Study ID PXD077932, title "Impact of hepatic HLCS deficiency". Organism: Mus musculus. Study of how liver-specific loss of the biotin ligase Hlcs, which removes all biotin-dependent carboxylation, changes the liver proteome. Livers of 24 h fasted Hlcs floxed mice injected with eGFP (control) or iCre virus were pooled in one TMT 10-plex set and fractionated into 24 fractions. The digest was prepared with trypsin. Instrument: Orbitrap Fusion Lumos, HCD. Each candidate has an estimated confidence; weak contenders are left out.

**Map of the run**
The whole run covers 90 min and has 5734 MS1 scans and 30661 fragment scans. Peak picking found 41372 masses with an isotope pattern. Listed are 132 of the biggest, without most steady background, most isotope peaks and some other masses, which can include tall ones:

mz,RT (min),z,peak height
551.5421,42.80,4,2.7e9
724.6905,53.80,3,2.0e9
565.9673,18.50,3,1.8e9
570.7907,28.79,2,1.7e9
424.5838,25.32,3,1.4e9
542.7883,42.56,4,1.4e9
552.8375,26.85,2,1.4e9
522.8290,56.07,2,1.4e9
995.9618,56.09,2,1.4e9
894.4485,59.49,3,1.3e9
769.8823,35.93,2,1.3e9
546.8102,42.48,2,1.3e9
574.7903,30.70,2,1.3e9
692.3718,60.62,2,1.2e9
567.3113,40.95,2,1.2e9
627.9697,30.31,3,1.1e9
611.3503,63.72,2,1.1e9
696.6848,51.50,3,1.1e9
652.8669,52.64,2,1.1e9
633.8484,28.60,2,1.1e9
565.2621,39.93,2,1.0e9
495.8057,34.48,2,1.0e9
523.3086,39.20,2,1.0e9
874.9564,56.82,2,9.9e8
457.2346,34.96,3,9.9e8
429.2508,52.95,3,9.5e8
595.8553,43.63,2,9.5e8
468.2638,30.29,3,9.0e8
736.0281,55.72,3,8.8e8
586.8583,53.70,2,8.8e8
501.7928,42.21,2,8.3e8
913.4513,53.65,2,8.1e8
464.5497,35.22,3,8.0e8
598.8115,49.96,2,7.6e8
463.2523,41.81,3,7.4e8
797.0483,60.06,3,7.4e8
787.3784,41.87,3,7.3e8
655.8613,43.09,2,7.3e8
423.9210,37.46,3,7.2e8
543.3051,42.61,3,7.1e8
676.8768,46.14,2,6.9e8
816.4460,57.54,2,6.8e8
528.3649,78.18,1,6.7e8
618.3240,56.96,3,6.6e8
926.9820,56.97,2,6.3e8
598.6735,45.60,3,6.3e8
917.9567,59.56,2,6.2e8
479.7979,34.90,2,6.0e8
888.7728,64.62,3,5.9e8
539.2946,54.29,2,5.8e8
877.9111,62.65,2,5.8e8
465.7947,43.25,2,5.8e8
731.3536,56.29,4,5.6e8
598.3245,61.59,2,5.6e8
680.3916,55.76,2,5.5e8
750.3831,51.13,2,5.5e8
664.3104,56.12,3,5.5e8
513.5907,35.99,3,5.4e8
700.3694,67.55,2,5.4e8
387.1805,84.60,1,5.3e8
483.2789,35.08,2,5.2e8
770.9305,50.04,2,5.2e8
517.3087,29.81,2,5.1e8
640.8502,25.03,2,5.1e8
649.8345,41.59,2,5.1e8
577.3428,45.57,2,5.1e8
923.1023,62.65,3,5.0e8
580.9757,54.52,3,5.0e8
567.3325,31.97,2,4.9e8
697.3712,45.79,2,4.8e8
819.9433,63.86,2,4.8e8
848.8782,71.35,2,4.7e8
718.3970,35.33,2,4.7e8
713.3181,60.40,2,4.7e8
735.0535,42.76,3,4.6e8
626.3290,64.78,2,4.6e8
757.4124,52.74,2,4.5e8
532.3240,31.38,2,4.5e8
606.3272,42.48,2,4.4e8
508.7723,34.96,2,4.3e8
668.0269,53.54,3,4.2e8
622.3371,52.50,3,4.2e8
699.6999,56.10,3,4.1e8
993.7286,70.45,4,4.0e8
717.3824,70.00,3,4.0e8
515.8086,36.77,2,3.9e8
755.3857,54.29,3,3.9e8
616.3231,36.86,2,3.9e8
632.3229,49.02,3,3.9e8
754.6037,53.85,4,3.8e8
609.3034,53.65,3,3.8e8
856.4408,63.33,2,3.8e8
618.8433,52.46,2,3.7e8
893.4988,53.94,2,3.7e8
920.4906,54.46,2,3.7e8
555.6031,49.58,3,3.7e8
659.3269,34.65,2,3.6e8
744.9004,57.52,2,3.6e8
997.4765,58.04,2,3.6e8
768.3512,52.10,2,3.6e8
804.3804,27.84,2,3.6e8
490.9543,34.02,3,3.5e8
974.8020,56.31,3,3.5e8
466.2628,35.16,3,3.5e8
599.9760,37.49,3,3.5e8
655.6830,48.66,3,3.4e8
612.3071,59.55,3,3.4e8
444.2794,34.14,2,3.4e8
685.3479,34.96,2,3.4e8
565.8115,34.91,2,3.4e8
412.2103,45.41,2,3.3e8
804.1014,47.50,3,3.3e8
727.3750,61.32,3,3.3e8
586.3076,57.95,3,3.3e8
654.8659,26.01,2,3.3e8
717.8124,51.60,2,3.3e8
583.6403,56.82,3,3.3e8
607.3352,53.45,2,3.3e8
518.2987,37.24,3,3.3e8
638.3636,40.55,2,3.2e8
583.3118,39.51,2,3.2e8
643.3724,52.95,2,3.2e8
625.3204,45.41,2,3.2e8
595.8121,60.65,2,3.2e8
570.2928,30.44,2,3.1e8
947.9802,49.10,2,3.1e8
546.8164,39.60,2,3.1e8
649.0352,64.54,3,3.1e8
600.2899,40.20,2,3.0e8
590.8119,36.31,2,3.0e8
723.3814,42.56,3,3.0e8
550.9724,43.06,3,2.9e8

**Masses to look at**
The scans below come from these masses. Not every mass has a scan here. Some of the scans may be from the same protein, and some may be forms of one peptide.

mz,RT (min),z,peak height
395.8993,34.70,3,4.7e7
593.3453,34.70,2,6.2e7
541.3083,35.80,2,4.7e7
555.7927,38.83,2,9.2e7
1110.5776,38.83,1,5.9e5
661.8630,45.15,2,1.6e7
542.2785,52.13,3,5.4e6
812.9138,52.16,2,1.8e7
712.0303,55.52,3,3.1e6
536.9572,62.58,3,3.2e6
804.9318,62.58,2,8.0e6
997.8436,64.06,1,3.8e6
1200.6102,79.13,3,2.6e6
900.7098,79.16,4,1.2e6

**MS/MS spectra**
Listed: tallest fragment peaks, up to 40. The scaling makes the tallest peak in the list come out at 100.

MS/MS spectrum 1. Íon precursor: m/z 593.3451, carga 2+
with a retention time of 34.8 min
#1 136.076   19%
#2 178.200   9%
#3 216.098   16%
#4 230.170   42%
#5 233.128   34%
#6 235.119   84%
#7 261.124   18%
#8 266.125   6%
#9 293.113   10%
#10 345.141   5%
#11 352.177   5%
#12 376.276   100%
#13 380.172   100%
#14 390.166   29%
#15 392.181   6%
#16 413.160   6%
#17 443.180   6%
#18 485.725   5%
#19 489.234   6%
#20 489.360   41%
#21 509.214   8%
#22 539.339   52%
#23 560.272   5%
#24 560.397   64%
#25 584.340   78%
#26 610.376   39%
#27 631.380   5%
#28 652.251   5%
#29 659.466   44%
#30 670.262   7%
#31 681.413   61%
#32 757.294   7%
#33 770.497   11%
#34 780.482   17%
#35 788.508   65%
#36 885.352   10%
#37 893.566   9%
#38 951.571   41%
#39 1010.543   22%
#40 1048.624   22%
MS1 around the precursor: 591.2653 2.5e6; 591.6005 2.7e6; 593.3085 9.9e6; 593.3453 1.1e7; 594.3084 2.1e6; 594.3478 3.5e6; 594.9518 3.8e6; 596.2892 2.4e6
Top hit: HPYEVAIK(tmt)
Confidence: 99%
Fragment matches: 136.076 -> imm Y, 230.170 -> tag ion, 233.128 -> int(PY-CO), 235.119 -> b2, 261.124 -> int(PY), 293.113 -> int(YE), 376.276 -> y1, 380.172 -> b3-H2O, 390.166 -> int(PYE), 392.181 -> int(YEV), 489.234 -> int(PYEV), 489.360 -> y2, 509.214 -> b4-H2O, 560.272 -> int(PYEVA), 560.397 -> y3, 584.340 -> p-H2O++, 659.466 -> y4, 770.497 -> y5-H2O, 788.508 -> y5, 951.571 -> y6, 1048.624 -> y7

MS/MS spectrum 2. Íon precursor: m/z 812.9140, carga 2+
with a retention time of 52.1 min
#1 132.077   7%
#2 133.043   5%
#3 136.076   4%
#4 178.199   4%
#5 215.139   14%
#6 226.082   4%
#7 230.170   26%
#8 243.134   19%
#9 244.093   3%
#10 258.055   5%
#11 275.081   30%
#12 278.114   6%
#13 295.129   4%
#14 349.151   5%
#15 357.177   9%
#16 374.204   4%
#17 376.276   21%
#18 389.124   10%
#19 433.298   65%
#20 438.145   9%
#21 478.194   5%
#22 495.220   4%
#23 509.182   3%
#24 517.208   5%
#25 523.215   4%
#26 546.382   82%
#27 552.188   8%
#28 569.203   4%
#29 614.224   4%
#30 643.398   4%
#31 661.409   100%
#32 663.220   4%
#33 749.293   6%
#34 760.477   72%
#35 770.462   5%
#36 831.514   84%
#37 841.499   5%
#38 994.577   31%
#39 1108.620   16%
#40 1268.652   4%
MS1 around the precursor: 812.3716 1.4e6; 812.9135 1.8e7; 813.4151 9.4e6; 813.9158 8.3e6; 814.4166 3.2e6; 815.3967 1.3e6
Top hit: LENC(cam)NYAVDLGK(tmt)
Confidence: 99%
Fragment matches: 133.043 -> imm C(cam), 136.076 -> imm Y, 215.139 -> a2, 226.082 -> int(EN-H2O), 230.170 -> tag ion, 243.134 -> b2, 244.093 -> int(EN), 275.081 -> int(NC(cam)), 278.114 -> int(NY), 349.151 -> int(NYA), 357.177 -> b3, 376.276 -> y1, 389.124 -> int(NC(cam)N), 433.298 -> y2, 438.145 -> int(C(cam)NY), 509.182 -> int(C(cam)NYA), 517.208 -> b4, 546.382 -> y3, 552.188 -> int(NC(cam)NY), 614.224 -> b5-NH3, 643.398 -> y4-H2O, 661.409 -> y4, 760.477 -> y5, 831.514 -> y6, 994.577 -> y7, 1108.620 -> y8, 1268.652 -> y9

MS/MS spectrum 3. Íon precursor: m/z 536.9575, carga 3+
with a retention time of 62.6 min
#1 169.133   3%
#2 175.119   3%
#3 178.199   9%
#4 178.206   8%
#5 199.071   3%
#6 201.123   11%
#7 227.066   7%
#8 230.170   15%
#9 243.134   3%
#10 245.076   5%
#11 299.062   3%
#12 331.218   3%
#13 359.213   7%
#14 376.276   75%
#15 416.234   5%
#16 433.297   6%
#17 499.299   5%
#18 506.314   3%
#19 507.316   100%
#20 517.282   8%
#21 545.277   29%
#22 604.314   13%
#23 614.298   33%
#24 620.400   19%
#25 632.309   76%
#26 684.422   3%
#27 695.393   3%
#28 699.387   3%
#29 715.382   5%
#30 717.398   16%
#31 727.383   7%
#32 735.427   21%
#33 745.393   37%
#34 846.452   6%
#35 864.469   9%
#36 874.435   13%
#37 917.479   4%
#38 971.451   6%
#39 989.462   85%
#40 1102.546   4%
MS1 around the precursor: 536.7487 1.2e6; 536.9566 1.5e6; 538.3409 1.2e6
Top hit: (tmt)-EGESLEDLMK(tmt)
Confidence: 99%
Fragment matches: 201.123 -> int(SL), 227.066 -> int(ED-H2O), 230.170 -> tag ion, 243.134 -> int(LE), 245.076 -> int(ED), 331.218 -> a1, 359.213 -> b1, 376.276 -> y1, 416.234 -> b2, 507.316 -> y2, 517.282 -> a3, 545.277 -> b3, 604.314 -> a4, 614.298 -> b4-H2O, 620.400 -> y3, 632.309 -> b4, 717.398 -> a5, 727.383 -> b5-H2O, 735.427 -> y4, 745.393 -> b5, 846.452 -> y5-H2O, 864.469 -> y5, 874.435 -> b6, 971.451 -> b7-H2O, 989.462 -> b7, 1102.546 -> b8

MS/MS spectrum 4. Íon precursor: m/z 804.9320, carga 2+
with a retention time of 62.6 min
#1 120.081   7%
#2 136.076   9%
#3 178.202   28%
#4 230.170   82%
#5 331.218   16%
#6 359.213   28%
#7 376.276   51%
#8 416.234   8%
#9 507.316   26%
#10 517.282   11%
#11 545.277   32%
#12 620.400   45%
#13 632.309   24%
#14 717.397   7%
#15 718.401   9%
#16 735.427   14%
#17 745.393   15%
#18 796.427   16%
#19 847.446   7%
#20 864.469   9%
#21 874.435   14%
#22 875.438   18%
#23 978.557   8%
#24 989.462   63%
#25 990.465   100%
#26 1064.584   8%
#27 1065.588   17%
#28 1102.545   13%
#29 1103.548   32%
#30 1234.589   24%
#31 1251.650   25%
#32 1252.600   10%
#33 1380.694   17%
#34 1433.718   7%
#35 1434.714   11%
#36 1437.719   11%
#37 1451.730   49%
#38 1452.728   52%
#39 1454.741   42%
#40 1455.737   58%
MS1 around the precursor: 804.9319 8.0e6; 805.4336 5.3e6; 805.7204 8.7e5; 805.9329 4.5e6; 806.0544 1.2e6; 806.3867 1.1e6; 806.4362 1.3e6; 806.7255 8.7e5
The same neutral mass as scan 3, in a different charge state and at about the same time. Recurring here: that scan's b6, b7, b8, y1, y2, y3, y4 and y5.
Top hit: (tmt)-EGESLEDLMK(tmt)
Confidence: 99%
Fragment matches: 230.170 -> tag ion, 331.218 -> a1, 359.213 -> b1, 376.276 -> y1, 416.234 -> b2, 507.316 -> y2, 517.282 -> a3, 545.277 -> b3, 620.400 -> y3, 632.309 -> b4, 717.397 -> a5, 718.401 -> y4-NH3, 735.427 -> y4, 745.393 -> b5, 847.446 -> y5-NH3, 864.469 -> y5, 874.435 -> b6, 989.462 -> b7, 1064.584 -> y7, 1102.545 -> b8

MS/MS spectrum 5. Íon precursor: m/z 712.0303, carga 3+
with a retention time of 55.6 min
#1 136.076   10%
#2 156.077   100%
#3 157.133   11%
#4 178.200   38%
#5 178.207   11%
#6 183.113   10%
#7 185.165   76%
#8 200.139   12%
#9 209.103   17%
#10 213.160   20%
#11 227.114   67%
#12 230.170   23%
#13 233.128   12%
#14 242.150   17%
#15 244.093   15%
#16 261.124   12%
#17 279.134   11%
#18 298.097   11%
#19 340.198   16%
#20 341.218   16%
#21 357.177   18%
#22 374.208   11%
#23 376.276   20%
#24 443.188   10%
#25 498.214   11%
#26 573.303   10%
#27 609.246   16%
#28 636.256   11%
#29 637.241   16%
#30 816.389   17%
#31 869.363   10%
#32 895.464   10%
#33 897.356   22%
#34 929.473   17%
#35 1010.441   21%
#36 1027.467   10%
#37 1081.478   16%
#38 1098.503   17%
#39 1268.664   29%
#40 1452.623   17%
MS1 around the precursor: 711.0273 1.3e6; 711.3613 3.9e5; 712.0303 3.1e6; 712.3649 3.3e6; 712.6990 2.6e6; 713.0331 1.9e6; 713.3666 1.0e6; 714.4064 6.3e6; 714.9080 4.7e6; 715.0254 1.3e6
Top hit: none found

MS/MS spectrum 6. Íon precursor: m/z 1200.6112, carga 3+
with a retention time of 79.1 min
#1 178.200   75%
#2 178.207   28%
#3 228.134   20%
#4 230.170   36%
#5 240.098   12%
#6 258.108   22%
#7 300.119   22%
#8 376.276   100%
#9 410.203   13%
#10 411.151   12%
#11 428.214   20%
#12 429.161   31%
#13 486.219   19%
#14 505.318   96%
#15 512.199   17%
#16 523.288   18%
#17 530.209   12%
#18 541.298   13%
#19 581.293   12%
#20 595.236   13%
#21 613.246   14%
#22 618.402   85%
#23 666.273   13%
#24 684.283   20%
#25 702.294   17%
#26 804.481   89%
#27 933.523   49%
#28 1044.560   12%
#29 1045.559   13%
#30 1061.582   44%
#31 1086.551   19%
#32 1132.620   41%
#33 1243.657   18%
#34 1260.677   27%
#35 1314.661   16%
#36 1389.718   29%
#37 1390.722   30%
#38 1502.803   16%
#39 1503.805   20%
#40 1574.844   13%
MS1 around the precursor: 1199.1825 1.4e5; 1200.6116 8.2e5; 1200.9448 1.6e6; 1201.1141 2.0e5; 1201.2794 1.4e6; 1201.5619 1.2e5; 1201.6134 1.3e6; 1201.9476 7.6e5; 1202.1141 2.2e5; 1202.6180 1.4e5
Top hit: EALNIGLTDEVLQPSDETTALEQAQEWLEK(tmt)
Confidence: 90%
Fragment matches: 228.134 -> int(LN), 230.170 -> tag ion, 240.098 -> int(EQ-H2O), 258.108 -> int(EQ), 300.119 -> int(PSD), 376.276 -> y1, 410.203 -> b4-H2O, 428.214 -> b4, 429.161 -> int(PSDE), 505.318 -> y2, 523.288 -> b5-H2O, 530.209 -> int(PSDET), 541.298 -> b5, 581.293 -> b6-NH3, 618.402 -> y3, 804.481 -> y4, 933.523 -> y5, 1044.560 -> y6-NH3, 1045.559 -> y6-NH3 isotope, 1061.582 -> y6, 1132.620 -> y7, 1243.657 -> y8-NH3, 1260.677 -> y8, 1389.718 -> y9, 1390.722 -> y9 isotope, 1502.803 -> y10, 1503.805 -> y10 isotope

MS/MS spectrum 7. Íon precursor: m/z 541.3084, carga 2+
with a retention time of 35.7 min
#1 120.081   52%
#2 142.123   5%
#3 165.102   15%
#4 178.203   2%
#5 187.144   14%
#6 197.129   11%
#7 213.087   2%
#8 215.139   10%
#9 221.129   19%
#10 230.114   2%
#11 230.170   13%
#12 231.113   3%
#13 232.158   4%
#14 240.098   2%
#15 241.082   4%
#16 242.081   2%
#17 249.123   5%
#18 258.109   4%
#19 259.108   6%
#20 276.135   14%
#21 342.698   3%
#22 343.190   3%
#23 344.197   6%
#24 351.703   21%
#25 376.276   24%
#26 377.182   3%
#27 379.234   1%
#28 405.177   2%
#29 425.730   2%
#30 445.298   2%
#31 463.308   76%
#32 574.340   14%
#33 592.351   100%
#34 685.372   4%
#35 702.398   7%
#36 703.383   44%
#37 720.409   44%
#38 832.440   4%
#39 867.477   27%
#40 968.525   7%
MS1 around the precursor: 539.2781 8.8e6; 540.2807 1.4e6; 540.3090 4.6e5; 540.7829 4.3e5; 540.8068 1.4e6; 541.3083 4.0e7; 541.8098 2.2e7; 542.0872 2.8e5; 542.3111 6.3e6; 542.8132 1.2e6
Top hit: ITFQESK(tmt)
Confidence: 99%
Fragment matches: 120.081 -> imm F, 187.144 -> a2, 197.129 -> b2-H2O, 215.139 -> b2, 221.129 -> int(TF-CO), 230.114 -> int(QE-CO), 230.170 -> tag ion, 231.113 -> int(TF-H2O), 240.098 -> int(QE-H2O), 249.123 -> int(TF), 258.109 -> int(QE), 276.135 -> int(FQ), 344.197 -> b3-H2O, 351.703 -> y4-H2O++, 376.276 -> y1, 377.182 -> int(TFQ), 405.177 -> int(FQE), 425.730 -> y5-NH3++, 445.298 -> y2-H2O, 463.308 -> y2, 574.340 -> y3-H2O, 592.351 -> y3, 702.398 -> y4-H2O, 703.383 -> y4-NH3, 720.409 -> y4, 867.477 -> y5, 968.525 -> y6

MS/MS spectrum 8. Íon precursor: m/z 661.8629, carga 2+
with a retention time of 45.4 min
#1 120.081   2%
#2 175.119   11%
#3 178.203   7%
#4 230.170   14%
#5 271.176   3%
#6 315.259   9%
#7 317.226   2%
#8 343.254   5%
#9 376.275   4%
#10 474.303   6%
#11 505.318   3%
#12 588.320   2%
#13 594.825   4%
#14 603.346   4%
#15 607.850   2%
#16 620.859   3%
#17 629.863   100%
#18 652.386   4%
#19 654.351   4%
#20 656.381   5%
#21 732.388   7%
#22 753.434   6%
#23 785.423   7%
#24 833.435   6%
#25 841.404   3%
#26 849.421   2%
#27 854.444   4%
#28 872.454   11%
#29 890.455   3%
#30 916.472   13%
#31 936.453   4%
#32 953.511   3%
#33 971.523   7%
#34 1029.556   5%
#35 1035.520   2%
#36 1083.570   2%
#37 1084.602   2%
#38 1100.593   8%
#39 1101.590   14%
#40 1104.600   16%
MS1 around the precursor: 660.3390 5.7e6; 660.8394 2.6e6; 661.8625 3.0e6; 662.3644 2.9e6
Top hit: (tmt)-LM(ox)TEESVIR
Confidence: 99%
Fragment matches: 175.119 -> y1, 230.170 -> tag ion, 271.176 -> y2-NH3, 315.259 -> a1, 343.254 -> b1, 474.303 -> y4, 603.346 -> y5, 629.863 -> p-CH4SO++, 656.381 -> b4-CH4SO, 732.388 -> y6, 785.423 -> b5-CH4SO, 833.435 -> y7, 849.421 -> b5, 872.454 -> b6-CH4SO, 916.472 -> y8-CH4SO, 936.453 -> b6, 971.523 -> b7-CH4SO, 1035.520 -> b7, 1084.602 -> b8-CH4SO

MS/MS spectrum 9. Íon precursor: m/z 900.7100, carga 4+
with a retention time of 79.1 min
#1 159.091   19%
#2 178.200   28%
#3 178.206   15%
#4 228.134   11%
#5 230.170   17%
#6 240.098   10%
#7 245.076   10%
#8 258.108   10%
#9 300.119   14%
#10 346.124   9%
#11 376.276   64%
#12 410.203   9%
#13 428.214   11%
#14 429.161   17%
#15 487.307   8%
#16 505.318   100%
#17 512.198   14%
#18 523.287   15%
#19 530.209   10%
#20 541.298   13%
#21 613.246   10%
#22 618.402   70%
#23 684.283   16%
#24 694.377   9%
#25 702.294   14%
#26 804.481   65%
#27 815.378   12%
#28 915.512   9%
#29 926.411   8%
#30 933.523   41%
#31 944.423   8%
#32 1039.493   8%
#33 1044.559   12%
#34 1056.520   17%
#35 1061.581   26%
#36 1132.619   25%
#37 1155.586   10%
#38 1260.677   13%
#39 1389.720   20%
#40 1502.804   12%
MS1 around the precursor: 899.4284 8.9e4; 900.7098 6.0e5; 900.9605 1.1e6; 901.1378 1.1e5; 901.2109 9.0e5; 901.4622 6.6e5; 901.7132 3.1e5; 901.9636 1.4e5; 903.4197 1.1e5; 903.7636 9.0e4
The same neutral mass as scan 6, at another charge and at about the same time. The peaks in common include that scan's y3, y4, y5, y6, y7, y8, y9 and y10.
Top hit: EALNIGLTDEVLQPSDETTALEQAQEWLEK(tmt)
Confidence: 90%
Fragment matches: 159.091 -> imm W, 228.134 -> int(LN), 230.170 -> tag ion, 240.098 -> int(EQ-H2O), 245.076 -> int(DE), 258.108 -> int(EQ), 300.119 -> int(PSD), 346.124 -> int(TDE), 376.276 -> y1, 410.203 -> b4-H2O, 428.214 -> b4, 429.161 -> int(PSDE), 487.307 -> y2-H2O, 505.318 -> y2, 523.287 -> b5-H2O, 530.209 -> int(PSDET), 541.298 -> b5, 618.402 -> y3, 694.377 -> b7-NH3, 804.481 -> y4, 915.512 -> y5-H2O, 933.523 -> y5, 1039.493 -> b10-NH3, 1044.559 -> y6-NH3, 1056.520 -> b10, 1061.581 -> y6, 1132.619 -> y7, 1155.586 -> b11, 1260.677 -> y8, 1389.720 -> y9, 1502.804 -> y10

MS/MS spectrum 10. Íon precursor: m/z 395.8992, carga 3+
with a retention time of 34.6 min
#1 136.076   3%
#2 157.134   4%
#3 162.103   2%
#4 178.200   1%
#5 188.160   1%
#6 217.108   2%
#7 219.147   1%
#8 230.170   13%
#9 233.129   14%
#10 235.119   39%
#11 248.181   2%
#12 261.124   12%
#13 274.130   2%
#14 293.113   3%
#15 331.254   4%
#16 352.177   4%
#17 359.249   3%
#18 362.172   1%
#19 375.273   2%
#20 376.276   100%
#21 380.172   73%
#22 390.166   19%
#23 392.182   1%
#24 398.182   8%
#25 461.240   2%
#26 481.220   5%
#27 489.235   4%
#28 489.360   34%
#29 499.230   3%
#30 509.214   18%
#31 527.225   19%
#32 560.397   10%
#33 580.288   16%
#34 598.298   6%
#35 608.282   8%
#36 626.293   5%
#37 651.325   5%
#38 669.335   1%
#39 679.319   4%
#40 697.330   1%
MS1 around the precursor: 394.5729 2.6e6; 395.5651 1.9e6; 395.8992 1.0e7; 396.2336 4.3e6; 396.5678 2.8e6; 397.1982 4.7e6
Same neutral mass as scan 1, in a different charge state and at about the same time. Shared peaks include scan 1's b2, y1, y2 and y3.
Top hit: HPYEVAIK(tmt)
Confidence: 99%
Fragment matches: 136.076 -> imm Y, 217.108 -> b2-H2O, 230.170 -> tag ion, 233.129 -> int(PY-CO), 235.119 -> b2, 261.124 -> int(PY), 293.113 -> int(YE), 359.249 -> y1-NH3, 376.276 -> y1, 380.172 -> b3-H2O, 390.166 -> int(PYE), 392.182 -> int(YEV), 398.182 -> b3, 489.235 -> int(PYEV), 489.360 -> y2, 499.230 -> a4, 509.214 -> b4-H2O, 527.225 -> b4, 560.397 -> y3, 598.298 -> a5, 608.282 -> b5-H2O, 626.293 -> b5, 669.335 -> a6, 679.319 -> b6-H2O, 697.330 -> b6

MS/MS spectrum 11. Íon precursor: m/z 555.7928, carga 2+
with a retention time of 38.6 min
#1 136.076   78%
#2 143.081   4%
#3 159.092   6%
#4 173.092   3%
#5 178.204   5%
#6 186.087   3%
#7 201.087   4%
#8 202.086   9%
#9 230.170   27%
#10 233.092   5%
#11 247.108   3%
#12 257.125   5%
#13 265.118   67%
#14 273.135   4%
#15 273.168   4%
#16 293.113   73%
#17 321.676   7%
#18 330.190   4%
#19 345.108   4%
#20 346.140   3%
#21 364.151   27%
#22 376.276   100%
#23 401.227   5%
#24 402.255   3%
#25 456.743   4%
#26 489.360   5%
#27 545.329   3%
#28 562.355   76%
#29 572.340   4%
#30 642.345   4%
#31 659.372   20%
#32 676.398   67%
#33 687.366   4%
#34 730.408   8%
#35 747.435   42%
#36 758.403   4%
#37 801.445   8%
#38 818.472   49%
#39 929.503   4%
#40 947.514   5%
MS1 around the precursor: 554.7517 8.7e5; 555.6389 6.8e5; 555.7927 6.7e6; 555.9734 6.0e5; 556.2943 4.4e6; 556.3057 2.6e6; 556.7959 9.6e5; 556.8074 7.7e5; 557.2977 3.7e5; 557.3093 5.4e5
Top hit: YEAANWK(tmt)
Confidence: 99%
Fragment matches: 136.076 -> imm Y, 143.081 -> int(AA), 159.092 -> imm W, 173.092 -> int(EA-CO), 186.087 -> int(AN), 201.087 -> int(EA), 230.170 -> tag ion, 257.125 -> int(AAN), 265.118 -> a2, 293.113 -> b2, 346.140 -> b3-H2O, 364.151 -> b3, 376.276 -> y1, 401.227 -> y5-NH3++, 545.329 -> y2-NH3, 562.355 -> y2, 659.372 -> y3-NH3, 676.398 -> y3, 730.408 -> y4-NH3, 747.435 -> y4, 801.445 -> y5-NH3, 818.472 -> y5, 929.503 -> y6-H2O, 947.514 -> y6

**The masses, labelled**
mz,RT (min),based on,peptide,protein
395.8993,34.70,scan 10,HPYEVAIK(tmt),Ehhadh
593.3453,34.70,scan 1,HPYEVAIK(tmt),Ehhadh
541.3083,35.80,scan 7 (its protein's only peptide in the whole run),ITFQESK(tmt),Nit2 (rests on one peptide)
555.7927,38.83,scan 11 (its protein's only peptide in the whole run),YEAANWK(tmt),Psma6 (rests on one peptide)
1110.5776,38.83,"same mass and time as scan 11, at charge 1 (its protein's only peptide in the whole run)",YEAANWK(tmt),Psma6 (rests on one peptide)
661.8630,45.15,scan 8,(tmt)-LM(ox)TEESVIR,Echdc1
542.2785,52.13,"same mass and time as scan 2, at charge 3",LENC(cam)NYAVDLGK(tmt),Lcp1
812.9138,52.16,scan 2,LENC(cam)NYAVDLGK(tmt),Lcp1
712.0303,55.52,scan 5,unlabelled,-
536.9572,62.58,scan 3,(tmt)-EGESLEDLMK(tmt),Lcp1
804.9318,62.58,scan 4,(tmt)-EGESLEDLMK(tmt),Lcp1
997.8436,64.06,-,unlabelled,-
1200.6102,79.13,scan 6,EALNIGLTDEVLQPSDETTALEQAQEWLEK(tmt),Echdc1
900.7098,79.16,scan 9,EALNIGLTDEVLQPSDETTALEQAQEWLEK(tmt),Echdc1

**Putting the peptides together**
- Scans 2, 3 and 4: 2 peptides of Plastin-2 (Lcp1, Q61233). These scans cover residues 254-263 and 457-468 of its 627 residues.
- Scans 6, 8 and 9: 2 peptides of Ethylmalonyl-CoA decarboxylase (Echdc1, Q9D9V3). These scans cover residues 188-196 and 237-266 of its 322 residues.